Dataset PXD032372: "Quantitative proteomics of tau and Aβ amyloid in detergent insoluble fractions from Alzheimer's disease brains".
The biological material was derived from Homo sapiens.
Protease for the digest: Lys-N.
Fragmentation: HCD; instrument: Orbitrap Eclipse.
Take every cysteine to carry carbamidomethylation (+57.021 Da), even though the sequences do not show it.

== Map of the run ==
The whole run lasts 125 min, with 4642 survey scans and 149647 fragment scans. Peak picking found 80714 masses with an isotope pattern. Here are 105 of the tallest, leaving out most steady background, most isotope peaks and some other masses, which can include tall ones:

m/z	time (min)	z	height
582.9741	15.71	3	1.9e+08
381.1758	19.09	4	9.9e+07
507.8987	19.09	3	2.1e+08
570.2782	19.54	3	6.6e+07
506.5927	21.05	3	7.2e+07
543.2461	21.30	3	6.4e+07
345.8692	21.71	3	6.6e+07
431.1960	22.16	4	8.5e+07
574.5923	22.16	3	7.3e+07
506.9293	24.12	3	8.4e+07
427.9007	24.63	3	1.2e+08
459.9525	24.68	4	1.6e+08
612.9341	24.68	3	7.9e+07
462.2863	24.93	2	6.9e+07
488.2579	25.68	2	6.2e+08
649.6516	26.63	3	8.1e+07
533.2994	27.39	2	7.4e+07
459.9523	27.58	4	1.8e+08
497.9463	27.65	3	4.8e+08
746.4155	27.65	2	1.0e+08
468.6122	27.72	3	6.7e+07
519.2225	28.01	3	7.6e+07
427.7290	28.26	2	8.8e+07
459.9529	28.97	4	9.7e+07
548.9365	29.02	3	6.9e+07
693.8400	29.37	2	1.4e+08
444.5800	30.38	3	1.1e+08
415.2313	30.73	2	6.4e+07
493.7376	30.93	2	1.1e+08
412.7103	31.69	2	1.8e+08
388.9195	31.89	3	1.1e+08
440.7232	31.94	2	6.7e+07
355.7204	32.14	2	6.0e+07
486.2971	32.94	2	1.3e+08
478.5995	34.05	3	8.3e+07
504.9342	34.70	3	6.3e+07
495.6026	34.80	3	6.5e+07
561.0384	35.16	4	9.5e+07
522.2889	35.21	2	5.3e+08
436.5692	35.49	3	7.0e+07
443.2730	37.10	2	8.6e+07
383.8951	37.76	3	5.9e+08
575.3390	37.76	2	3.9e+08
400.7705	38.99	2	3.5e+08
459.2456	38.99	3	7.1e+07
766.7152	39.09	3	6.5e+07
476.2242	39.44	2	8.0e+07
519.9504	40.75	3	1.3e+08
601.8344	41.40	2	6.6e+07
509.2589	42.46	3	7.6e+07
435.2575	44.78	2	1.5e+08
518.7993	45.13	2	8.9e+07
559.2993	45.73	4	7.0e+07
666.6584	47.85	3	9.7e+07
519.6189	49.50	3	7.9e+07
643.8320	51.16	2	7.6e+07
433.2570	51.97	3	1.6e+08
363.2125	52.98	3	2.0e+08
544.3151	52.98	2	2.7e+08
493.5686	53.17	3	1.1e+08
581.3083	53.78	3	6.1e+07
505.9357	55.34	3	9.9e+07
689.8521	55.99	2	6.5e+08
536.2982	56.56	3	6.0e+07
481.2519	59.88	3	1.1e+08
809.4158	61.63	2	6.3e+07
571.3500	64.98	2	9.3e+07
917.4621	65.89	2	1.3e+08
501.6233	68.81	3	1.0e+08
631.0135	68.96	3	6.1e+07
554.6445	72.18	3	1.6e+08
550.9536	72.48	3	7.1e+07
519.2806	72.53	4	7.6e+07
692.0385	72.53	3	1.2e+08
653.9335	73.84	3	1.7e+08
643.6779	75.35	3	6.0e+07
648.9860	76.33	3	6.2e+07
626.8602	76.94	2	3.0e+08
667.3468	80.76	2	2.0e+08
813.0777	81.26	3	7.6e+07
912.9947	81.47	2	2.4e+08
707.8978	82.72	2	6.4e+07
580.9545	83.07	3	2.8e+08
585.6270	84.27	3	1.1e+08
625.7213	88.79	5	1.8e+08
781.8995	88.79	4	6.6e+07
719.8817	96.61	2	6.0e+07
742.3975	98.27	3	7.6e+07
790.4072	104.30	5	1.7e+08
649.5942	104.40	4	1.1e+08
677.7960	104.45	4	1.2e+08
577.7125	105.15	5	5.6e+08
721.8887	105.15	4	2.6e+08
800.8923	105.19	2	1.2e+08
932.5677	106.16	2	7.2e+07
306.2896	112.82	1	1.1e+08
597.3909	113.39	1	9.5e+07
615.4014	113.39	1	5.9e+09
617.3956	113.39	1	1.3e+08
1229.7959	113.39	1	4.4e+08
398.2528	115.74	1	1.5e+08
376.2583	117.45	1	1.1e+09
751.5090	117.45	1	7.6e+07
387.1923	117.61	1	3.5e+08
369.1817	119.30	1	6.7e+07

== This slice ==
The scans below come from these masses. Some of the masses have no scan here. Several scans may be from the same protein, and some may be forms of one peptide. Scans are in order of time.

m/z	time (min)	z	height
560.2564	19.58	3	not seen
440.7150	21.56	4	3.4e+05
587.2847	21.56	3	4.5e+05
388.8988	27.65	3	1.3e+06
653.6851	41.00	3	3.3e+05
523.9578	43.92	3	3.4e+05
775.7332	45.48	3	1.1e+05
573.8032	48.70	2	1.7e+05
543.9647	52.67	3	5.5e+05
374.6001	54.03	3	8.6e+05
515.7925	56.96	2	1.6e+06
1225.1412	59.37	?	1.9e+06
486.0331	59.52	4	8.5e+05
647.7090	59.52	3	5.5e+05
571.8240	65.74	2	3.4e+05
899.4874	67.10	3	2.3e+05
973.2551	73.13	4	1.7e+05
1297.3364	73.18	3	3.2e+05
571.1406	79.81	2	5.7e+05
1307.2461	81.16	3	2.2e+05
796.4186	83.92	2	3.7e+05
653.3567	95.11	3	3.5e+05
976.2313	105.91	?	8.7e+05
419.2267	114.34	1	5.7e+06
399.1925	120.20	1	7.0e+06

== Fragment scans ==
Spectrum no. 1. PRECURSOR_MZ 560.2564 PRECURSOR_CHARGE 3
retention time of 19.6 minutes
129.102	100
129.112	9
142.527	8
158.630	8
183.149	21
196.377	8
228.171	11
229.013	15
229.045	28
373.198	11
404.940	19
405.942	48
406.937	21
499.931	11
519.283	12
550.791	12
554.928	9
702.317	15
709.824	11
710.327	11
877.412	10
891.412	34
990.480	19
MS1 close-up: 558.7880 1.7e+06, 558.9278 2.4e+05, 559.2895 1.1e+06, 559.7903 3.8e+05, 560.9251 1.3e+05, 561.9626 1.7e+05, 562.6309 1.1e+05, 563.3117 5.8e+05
Marked peaks: 519.283: y4+, 702.317: y12++, 373.198: b3+
Best candidate: KM(ox)PEDESTPEKRTD (about even, 60%); alternatively another sequence or form (about even, 40%)
Protein: Hippocalcin-like protein 1 (HPCAL1, P37235), if the peptide is right

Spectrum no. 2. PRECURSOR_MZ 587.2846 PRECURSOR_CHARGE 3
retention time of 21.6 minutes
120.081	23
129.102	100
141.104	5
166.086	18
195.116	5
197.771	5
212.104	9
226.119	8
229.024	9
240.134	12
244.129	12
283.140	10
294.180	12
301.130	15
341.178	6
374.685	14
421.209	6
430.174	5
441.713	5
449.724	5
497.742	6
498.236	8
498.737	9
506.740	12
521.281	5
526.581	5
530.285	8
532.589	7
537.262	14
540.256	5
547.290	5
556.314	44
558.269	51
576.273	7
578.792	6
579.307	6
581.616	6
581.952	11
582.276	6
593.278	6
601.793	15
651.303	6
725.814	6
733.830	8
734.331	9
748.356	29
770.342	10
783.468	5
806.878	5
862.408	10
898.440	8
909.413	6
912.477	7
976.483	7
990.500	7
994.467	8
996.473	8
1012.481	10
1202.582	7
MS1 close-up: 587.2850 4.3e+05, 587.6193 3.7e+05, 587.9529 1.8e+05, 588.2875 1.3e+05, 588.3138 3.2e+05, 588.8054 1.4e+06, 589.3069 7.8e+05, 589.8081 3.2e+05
Marked peaks: 166.086: y1+, 294.180: y2+, 537.262: y5+, 651.303: y6+, 748.356: y7+, 374.685: y7++, 862.408: y8+, 990.500: y9+, 1202.582: y11+, 601.793: y11++, 421.209: b3+, 558.269: b4+, 770.342: b6+, 898.440: b7+, 449.724: b7++, 1012.481: b8+, 506.740: b8++, 733.830: b13++, 593.278: y11-NH3++, 240.134: b2-H2O+, 540.256: b4-H2O+, 994.467: b8-H2O+, 497.742: b8-H2O++, 498.236: b8-NH3++, 581.616: precursor-NH3+++, 212.104: internal NP, 244.129: internal DK, 283.140: internal PNA, 301.130: internal YH, 341.178: internal PDK, 430.174: internal EYH, 120.081: Imm-F, 498.737: b8-NH3++ M+1, 581.952: precursor-NH3+++ M+1, 734.331: b13++ M+1
Best candidate: KEYHPDKNPNAGDKF (almost certain, 99%)
Protein: DnaJ homolog subfamily A member 2 (DNAJA2, O60884)

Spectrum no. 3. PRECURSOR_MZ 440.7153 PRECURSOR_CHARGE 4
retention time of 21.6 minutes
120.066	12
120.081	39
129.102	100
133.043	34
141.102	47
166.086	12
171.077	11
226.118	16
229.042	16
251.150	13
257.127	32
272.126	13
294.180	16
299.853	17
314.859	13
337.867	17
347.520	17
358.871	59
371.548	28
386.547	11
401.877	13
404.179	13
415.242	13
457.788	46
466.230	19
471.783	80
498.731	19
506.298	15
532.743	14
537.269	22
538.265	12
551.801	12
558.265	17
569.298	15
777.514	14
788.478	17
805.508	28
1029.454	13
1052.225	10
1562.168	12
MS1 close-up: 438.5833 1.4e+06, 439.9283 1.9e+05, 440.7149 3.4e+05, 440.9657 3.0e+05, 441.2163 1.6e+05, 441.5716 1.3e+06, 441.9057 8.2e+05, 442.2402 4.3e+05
The same neutral mass as scan 2, in a different charge state and at about the same time. Shared peaks include scan 2's b4+, y1+, y2+ and y5+.
Marked peaks: 166.086: y1+, 294.180: y2+, 466.230: y4+, 537.269: y5+, 558.265: b4+, 404.179: b3-NH3+, 120.081: Imm-F
Best candidate: KEYHPDKNPNAGDKF (highly likely, 90%)
Protein: DnaJ homolog subfamily A member 2 (DNAJA2, O60884)

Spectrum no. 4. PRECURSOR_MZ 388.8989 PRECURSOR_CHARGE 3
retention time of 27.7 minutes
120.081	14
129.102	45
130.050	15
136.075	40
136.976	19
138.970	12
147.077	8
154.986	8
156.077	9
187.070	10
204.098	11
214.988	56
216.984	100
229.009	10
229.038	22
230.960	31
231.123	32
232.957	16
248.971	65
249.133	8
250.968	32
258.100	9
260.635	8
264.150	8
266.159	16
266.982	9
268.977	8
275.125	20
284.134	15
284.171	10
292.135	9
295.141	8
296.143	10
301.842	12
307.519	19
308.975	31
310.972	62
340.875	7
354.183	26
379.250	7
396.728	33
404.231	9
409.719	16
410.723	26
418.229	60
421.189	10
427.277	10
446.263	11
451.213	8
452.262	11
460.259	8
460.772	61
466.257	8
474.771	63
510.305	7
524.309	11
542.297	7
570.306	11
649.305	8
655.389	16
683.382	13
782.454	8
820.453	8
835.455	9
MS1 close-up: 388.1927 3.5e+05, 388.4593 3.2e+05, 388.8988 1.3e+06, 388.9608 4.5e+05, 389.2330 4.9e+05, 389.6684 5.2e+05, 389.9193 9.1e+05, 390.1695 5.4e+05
Marked peaks: 266.159: b2+, 379.250: b3+, 835.455: b7+, 418.229: b7++, 474.771: b8++, 524.309: b9++, 249.133: b2-NH3+, 409.719: b7-NH3++, 466.257: b8-NH3++
Best candidate: KHLDGRQIVV (highly likely, 85%); alternatively another sequence or form (less likely, 15%)
Protein: DnaJ homolog subfamily A member 2 (DNAJA2, O60884)

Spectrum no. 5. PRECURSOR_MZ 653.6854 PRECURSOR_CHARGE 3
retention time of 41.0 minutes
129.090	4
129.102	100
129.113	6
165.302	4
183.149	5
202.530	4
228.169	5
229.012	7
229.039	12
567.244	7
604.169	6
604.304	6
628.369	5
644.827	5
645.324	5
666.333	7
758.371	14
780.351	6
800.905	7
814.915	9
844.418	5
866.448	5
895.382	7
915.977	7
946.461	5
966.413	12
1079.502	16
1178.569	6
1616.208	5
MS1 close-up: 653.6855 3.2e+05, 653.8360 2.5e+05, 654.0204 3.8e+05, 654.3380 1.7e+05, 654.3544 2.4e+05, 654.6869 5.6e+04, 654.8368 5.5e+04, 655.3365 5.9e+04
Marked peaks: 866.448: y16++, 915.977: y17++, 228.169: b2+, 628.369: b6+, 758.371: b14++, 814.915: b15++
Best candidate: KVASLEESEGNKQDLKAL (highly likely, 90%)
Protein: Cytoskeleton-associated protein 4 (CKAP4, Q07065)

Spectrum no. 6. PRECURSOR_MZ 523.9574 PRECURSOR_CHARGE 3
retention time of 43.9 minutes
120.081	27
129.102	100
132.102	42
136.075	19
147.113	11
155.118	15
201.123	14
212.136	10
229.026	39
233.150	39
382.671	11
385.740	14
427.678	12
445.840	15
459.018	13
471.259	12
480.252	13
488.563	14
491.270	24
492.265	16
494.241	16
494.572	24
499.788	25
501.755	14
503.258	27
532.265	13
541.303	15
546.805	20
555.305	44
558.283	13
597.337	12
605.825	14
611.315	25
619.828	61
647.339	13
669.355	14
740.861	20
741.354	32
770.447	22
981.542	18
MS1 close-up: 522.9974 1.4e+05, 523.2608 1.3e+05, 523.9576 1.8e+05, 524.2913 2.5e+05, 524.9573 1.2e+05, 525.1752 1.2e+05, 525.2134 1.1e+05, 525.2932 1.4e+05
Marked peaks: 132.102: y1+, 233.150: y2+, 981.542: b10+, 491.270: b10++, 555.305: b11++, 619.828: b12++, 669.355: b13++, 212.136: b2-H2O+, 611.315: b12-NH3++
Best candidate: KTLREPGAGAQEVTL (highly likely, 90%)
Protein: Protein FAM171A1 (FAM171A1, Q5VUB5)

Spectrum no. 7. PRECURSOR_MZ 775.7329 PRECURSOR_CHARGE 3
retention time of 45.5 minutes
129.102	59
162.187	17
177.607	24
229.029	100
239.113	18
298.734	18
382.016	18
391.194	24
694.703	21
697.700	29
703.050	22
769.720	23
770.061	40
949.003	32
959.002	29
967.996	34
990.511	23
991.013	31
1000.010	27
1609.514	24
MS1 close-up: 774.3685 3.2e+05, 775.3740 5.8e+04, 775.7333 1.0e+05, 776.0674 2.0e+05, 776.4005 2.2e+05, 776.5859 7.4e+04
Marked peaks: none
Best candidate: no reliable match

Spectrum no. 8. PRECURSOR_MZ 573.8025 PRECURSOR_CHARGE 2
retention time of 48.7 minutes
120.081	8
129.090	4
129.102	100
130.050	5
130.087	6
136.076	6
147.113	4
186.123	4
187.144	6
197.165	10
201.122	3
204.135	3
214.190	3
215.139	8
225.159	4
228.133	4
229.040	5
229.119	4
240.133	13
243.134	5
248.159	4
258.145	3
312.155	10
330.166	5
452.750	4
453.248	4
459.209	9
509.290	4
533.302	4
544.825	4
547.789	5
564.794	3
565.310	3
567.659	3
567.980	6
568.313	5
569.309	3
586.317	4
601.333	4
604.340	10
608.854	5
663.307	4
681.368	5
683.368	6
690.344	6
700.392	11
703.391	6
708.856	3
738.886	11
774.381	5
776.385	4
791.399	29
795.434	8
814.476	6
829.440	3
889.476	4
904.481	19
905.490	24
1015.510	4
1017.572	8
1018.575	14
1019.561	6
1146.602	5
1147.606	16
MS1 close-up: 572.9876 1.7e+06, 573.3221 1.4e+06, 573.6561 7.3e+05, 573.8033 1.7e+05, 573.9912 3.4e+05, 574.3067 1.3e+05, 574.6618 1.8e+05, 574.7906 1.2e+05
Marked peaks: 601.333: b6+, 700.392: b7+, 829.440: b8+, 1015.510: b10+, 229.119: y2-H2O+, 228.133: b5-H2O++, 683.368: b7-NH3+, 564.794: precursor-H2O++, 1146.602: precursor+
Best candidate: KASVSQVEADL (more likely than not, 70%); alternatively another sequence or form (less likely, 30%)
Protein: Cytoskeleton-associated protein 4 (CKAP4, Q07065), if the peptide is right

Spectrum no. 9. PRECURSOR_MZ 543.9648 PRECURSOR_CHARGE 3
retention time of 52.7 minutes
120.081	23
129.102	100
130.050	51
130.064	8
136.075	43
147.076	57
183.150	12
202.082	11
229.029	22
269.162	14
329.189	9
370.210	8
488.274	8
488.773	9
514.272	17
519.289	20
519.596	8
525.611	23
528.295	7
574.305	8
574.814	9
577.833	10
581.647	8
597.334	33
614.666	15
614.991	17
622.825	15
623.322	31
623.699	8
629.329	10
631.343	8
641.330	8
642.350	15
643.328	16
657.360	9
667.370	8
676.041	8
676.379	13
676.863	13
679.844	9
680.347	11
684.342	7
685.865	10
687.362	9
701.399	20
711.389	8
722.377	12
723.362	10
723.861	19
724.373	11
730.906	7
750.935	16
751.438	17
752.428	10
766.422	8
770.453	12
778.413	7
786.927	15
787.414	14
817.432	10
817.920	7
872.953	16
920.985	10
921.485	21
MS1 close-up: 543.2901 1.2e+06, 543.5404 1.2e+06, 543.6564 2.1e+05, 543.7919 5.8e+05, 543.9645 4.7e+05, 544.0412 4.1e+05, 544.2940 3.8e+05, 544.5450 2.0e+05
Marked peaks: 147.076: y1+, 657.360: b6+, 329.189: b6++, 770.453: b7+, 528.295: b10++, 577.833: b11++, 642.350: b12++, 685.865: b13++, 130.050: y1-NH3+, 519.289: b10-H2O++, 676.863: b13-H2O++
Best candidate: KRSVGELPSTVESLQ (almost certain, 99%)
Protein: Cytoskeleton-associated protein 4 (CKAP4, Q07065)

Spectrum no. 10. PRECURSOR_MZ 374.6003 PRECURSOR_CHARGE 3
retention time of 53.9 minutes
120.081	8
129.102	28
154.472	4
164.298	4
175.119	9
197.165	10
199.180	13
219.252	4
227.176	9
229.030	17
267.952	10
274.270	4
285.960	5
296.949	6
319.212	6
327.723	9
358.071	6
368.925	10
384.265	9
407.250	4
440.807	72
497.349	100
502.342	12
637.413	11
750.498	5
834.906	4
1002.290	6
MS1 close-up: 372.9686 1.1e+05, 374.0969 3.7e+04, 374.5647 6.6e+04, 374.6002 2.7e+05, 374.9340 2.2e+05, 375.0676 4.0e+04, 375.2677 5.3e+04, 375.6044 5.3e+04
Marked peaks: 175.119: y1+, 327.723: y5++, 384.265: y6++, 440.807: y7++, 497.349: y8++, 637.413: y5-NH3+, 319.212: y5-NH3++, 750.498: y6-NH3+, 368.925: precursor-NH3+++, 199.180: internal II-CO, 227.176: internal II
Best candidate: KIILPRLIR (highly likely, 90%); alternatively KLLLLRRPL (less likely, 5%)
Protein: Isoamyl acetate-hydrolyzing esterase 1 homolog (IAH1, Q2TAA2)

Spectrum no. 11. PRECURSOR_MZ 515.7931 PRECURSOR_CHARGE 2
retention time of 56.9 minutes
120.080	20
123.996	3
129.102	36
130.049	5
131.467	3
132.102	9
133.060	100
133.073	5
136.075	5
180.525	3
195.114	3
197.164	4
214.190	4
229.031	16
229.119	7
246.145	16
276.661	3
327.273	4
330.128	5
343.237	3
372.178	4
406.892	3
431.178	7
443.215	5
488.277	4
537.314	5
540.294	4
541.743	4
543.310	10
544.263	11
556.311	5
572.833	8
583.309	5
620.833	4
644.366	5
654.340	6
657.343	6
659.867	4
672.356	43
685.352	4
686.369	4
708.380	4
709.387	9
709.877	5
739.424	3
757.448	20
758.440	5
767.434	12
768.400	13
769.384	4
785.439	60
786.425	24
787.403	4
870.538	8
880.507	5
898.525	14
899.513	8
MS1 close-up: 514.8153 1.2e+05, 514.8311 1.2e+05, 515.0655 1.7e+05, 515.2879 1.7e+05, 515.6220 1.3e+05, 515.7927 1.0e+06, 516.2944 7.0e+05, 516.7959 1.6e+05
Marked peaks: 133.060: y1+, 246.145: y2+, 488.277: y4+, 343.237: b3+, 543.310: b5+, 672.356: b6+, 785.439: b7+, 898.525: b8+, 229.119: y2-NH3+, 654.340: b6-H2O+, 767.434: b7-H2O+, 880.507: b8-H2O+, 214.190: a2+, 757.448: a7+, 330.128: internal AEE, 372.178: internal EEL, 431.178: internal TAEE, 443.215: internal AEEL
Best candidate: KLTAEELLN (almost certain, 99%)
Protein: AP2-associated protein kinase 1 (AAK1, Q2M2I8)

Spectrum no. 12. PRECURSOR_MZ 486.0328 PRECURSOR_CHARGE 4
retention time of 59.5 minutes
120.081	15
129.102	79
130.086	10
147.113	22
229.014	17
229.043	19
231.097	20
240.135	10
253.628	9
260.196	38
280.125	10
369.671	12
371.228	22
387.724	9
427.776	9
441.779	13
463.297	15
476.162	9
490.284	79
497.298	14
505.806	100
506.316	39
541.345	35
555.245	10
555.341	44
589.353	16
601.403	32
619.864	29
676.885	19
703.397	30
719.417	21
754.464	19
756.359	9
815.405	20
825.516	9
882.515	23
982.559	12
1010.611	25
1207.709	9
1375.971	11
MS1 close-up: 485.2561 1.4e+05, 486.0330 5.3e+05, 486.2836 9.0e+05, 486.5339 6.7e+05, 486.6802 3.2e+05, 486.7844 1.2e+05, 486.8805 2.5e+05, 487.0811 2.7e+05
Marked peaks: 147.113: y1+, 260.196: y2+, 490.284: y4+, 589.353: y5+, 703.397: y6+, 441.779: b8++, 1010.611: b10+, 505.806: b10++, 555.341: b11++, 619.864: b12++, 676.885: b13++, 129.102: y1-H2O+, 130.086: y1-NH3+, 371.228: y3-H2O+, 815.405: y7-NH3+, 240.135: b2-NH3+, 120.081: b2-H2O++, 497.298: b10-NH3++, 231.097: internal TE
Best candidate: KQISVRGLAGVENVTELK (highly likely, 90%)
Protein: Glycogen phosphorylase, muscle form (PYGM, P11217)

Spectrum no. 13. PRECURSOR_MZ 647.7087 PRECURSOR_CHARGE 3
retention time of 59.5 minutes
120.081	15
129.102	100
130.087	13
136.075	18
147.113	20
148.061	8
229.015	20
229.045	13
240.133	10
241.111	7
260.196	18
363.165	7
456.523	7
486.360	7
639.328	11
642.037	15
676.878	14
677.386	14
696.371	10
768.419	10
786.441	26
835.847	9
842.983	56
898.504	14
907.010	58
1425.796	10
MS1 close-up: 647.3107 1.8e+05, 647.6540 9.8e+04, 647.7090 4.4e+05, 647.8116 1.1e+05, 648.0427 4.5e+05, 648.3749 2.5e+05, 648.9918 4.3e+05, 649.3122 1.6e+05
Marked peaks: 147.113: y1+, 260.196: y2+, 786.441: y15++, 842.983: y16++, 907.010: y17++, 129.102: y1-H2O+, 130.087: y1-NH3+, 898.504: y17-NH3++, 240.133: b2-NH3+, 120.081: b2-H2O++, 642.037: precursor-NH3+++
Best candidate: KQISVRGLAGVENVTELK (highly likely, 90%)
Protein: Glycogen phosphorylase, muscle form (PYGM, P11217)

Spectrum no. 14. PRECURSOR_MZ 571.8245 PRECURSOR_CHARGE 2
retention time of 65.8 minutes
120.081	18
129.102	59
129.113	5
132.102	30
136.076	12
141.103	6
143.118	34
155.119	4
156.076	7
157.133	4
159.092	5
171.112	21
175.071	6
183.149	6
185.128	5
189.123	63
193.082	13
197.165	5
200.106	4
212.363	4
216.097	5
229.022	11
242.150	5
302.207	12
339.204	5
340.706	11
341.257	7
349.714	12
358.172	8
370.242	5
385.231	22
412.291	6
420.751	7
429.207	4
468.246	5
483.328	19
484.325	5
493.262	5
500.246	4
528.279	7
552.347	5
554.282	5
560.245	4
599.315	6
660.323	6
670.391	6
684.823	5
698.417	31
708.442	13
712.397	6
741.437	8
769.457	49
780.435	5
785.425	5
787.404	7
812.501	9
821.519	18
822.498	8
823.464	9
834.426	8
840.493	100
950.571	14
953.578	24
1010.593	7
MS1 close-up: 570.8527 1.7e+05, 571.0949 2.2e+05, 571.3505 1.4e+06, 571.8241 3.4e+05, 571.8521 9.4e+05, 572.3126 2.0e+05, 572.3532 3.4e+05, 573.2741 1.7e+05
Marked peaks: 193.082: y2+, 660.323: y7+, 370.242: b3+, 483.328: b4+, 708.442: b7+, 821.519: b8+, 950.571: b9+, 175.071: y2-H2O+
Best candidate: KLQLPAGLESS (highly likely, 90%)
Protein: Protein FAM171A1 (FAM171A1, Q5VUB5)
Probably mixed in: KLVAASQAALGL, charge 2, m/z 571.35; its peaks: 132.102: y1+, 189.123: y2+, 302.207: y3+, 341.257: b3+, 412.291: b4+, 698.417: b7+, 769.457: b8+, 840.493: b9+, 953.578: b10+

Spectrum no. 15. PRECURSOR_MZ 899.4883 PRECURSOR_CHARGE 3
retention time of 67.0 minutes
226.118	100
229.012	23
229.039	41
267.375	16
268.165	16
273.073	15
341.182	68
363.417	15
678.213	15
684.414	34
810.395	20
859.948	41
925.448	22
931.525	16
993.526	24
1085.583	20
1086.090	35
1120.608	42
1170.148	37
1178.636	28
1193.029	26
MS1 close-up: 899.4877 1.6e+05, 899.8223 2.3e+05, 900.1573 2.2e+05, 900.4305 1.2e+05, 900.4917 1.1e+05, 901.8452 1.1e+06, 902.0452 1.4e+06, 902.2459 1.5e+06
Marked peaks: 341.182: y3+, 684.414: b6+, 859.948: b17++, 993.526: b20++, 1085.583: b22++, 1178.636: b24++, 226.118: y2-H2O+, 268.165: internal PGL, 1086.090: b22++ M+1
Best candidate: KRATVQPPPQAAGSSNQPGLLASVPQP (about even, 60%); alternatively another sequence or form (about even, 40%)
Protein: AP2-associated protein kinase 1 (AAK1, Q2M2I8), if the peptide is right

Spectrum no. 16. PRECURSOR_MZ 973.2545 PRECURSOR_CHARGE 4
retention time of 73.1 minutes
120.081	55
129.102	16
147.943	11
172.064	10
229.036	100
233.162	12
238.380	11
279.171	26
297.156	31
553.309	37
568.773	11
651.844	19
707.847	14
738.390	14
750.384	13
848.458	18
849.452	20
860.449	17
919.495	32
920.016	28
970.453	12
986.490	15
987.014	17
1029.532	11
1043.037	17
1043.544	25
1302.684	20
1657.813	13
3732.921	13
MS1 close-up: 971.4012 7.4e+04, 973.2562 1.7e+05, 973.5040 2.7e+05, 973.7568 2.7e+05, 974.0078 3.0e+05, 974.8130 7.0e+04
Marked peaks: 279.171: y2+, 553.309: b5+, 848.458: b8+, 1302.684: b12+, 651.844: b12++, 986.490: b19++, 1043.037: b20++, 1043.544: y19-H2O++, 120.081: b2-H2O++, 297.156: internal PQA
Best candidate: KQPQAPPTPQQTPSTQAQGLPAQAQATPQHQQQLFL (about even, 60%); alternatively another sequence or form (about even, 40%)
Protein: AP2-associated protein kinase 1 (AAK1, Q2M2I8), if the peptide is right

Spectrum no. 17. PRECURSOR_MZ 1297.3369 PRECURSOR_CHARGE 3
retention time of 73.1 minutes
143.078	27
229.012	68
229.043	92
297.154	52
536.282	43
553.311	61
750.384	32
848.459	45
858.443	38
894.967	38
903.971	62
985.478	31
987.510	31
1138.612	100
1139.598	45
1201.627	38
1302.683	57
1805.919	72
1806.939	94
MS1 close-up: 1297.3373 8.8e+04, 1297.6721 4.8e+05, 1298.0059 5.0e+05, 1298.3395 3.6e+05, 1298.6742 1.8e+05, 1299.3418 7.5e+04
Marked peaks: 1138.612: y9+, 1805.919: y16+, 553.311: b5+, 848.459: b8+, 1201.627: b11+, 1302.683: b12+, 858.443: b16++, 894.967: y16-NH3++, 536.282: b5-NH3+, 297.154: internal PQA
Best candidate: KQPQAPPTPQQTPSTQAQGLPAQAQATPQHQQQLFL (about even, 60%); alternatively another sequence or form (about even, 40%)
Protein: AP2-associated protein kinase 1 (AAK1, Q2M2I8), if the peptide is right

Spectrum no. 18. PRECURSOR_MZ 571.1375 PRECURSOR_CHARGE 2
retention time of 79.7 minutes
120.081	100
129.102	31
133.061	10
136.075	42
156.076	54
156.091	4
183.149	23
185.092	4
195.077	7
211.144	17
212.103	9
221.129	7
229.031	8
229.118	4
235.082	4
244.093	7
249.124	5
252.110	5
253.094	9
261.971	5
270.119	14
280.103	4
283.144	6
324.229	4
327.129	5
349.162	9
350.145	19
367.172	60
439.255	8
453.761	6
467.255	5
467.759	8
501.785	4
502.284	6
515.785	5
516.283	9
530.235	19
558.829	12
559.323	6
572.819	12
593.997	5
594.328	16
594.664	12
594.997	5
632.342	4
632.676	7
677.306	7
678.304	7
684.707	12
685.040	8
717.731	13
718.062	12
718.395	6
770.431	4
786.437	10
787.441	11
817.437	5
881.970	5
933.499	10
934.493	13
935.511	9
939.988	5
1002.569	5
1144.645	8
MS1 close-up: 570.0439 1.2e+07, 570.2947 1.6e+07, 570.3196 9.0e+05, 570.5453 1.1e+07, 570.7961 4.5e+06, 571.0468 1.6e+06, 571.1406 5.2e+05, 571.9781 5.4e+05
Marked peaks: none
Best candidate: no reliable match
Seems to contain ions of: KKLGTEEFPLIDQTFYPNH, charge 4, m/z 570.04; its peaks: 156.076: y1+, 270.119: y2+, 367.172: y3+, 530.235: y4+, 677.306: y5+, 786.437: b7+, 933.499: b8+

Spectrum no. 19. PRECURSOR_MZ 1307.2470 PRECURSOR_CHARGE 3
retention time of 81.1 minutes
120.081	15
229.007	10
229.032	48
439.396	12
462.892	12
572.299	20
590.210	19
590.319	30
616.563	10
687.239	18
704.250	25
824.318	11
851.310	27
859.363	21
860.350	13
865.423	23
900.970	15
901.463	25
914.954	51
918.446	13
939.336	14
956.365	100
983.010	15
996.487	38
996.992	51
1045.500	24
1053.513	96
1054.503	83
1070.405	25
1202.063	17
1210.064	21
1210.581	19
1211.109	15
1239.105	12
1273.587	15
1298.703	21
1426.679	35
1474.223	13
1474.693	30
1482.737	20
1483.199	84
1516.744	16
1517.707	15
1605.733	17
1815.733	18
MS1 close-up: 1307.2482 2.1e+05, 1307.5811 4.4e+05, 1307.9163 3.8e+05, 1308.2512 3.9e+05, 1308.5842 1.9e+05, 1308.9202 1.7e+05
Marked peaks: 956.365: y8+, 1070.405: y9+, 590.319: b6+, 918.446: b10+, 865.423: b17++, 914.954: b18++, 996.487: b19++, 1053.513: b20++, 1210.064: b23++, 939.336: y8-NH3+, 572.299: b6-H2O+, 1273.587: b25-NH3++, 590.210: internal PFDDD, 704.250: internal PFDDDN, 120.081: Imm-F, 996.992: b19++ M+1
Best candidate: KSATTTPSGSPRTSQQNVYNPSEGSTWNPFDDDNFS (highly likely, 90%)
Protein: AP2-associated protein kinase 1 (AAK1, Q2M2I8)

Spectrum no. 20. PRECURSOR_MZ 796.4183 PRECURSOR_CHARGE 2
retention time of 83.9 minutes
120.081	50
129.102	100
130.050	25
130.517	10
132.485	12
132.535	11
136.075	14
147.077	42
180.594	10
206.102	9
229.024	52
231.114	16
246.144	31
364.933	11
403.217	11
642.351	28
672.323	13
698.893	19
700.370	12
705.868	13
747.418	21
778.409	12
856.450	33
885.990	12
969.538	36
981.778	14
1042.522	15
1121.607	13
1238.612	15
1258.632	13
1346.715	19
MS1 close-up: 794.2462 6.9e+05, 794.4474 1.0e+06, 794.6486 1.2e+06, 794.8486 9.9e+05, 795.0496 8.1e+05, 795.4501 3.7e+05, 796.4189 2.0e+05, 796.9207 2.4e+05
Marked peaks: 147.077: y1+, 246.144: y2+, 672.323: b6+, 856.450: b8+, 969.538: b9+, 130.050: y1-NH3+, 120.081: Imm-F
Best candidate: KSINDNIAIFTEVQ (highly likely, 90%)
Protein: Cytoskeleton-associated protein 4 (CKAP4, Q07065)

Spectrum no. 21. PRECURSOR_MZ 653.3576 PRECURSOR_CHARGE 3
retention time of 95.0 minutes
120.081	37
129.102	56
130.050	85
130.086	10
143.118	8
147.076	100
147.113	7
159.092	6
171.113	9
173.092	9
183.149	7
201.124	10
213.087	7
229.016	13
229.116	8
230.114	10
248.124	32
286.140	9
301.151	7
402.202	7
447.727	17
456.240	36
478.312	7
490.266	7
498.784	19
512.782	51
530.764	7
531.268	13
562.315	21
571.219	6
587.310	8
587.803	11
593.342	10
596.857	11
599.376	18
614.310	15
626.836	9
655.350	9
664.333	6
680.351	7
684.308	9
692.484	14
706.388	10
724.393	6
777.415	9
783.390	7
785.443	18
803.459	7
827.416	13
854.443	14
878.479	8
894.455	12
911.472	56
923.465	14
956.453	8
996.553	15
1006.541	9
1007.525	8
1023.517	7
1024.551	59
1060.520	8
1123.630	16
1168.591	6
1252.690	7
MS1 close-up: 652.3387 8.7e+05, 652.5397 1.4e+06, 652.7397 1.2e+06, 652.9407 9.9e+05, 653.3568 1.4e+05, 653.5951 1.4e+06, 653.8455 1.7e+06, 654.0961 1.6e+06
Marked peaks: 147.113: y1+, 599.376: y5+, 923.465: b8+, 1060.520: b9+, 530.764: b9++, 587.310: b10++, 680.351: b11++, 129.102: y1-H2O+, 130.086: y1-NH3+, 626.836: y10-NH3++, 120.081: Imm-F, 159.092: Imm-W
Best candidate: KGNEFLFSHLWPLIEK (more likely than not, 70%); alternatively another sequence or form (less likely, 30%)
Protein: Isoamyl acetate-hydrolyzing esterase 1 homolog (IAH1, Q2TAA2), if the peptide is right
Probably mixed in: KVIHDNFGIVEGLM(ox)TTVHAITATQ, charge 4, m/z 653.59; its peaks: 147.076: y1+, 248.124: y2+, 478.312: b4+, 593.342: b5+, 911.472: b8+, 1024.551: b9+, 1123.630: b10+

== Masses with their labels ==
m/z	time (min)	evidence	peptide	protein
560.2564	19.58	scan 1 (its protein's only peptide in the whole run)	KM(ox)PEDESTPEKRTD (uncertain)	HPCAL1, if the peptide is right (rests on one peptide)
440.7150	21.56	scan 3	KEYHPDKNPNAGDKF	DNAJA2
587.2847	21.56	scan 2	KEYHPDKNPNAGDKF	DNAJA2
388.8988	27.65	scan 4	KHLDGRQIVV	DNAJA2
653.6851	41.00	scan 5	KVASLEESEGNKQDLKAL	CKAP4
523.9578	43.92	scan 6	KTLREPGAGAQEVTL	FAM171A1
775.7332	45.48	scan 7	unlabelled	-
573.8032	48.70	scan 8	KASVSQVEADL (uncertain)	CKAP4, if the peptide is right
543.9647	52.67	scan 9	KRSVGELPSTVESLQ	CKAP4
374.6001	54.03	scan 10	KIILPRLIR	IAH1
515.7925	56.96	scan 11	KLTAEELLN	AAK1
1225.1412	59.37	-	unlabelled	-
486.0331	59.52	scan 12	KQISVRGLAGVENVTELK	PYGM
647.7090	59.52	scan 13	KQISVRGLAGVENVTELK	PYGM
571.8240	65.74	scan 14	KLQLPAGLESS	FAM171A1
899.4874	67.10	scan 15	KRATVQPPPQAAGSSNQPGLLASVPQP (uncertain)	AAK1, if the peptide is right
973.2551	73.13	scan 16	KQPQAPPTPQQTPSTQAQGLPAQAQATPQHQQQLFL (uncertain)	AAK1, if the peptide is right
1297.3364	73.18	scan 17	KQPQAPPTPQQTPSTQAQGLPAQAQATPQHQQQLFL (uncertain)	AAK1, if the peptide is right
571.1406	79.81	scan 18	unlabelled	-
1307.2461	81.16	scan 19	KSATTTPSGSPRTSQQNVYNPSEGSTWNPFDDDNFS	AAK1
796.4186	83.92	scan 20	KSINDNIAIFTEVQ	CKAP4
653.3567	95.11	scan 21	KGNEFLFSHLWPLIEK (uncertain)	IAH1, if the peptide is right
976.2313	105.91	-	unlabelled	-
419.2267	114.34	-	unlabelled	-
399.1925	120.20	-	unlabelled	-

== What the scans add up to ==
- Scans 2, 3 and 4: 2 peptides of DnaJ homolog subfamily A member 2 (DNAJA2, O60884). These scans cover residues 33-47 and 287-296 of its 412 residues.
- Scans 5, 9 and 20: 3 peptides of Cytoskeleton-associated protein 4 (CKAP4, Q07065). These scans cover residues 246-259, 272-289 and 490-504 of its 602 residues. Scan 8 may belong here too.
- Scans 6 and 14: 2 peptides of Protein FAM171A1 (FAM171A1, Q5VUB5). These scans cover residues 22-36 and 341-351 of its 890 residues.
- Scans 11 and 19: 2 peptides of AP2-associated protein kinase 1 (AAK1, Q2M2I8). These scans cover residues 669-713 of its 961 residues. Scans 15, 16 and 17 may belong here too.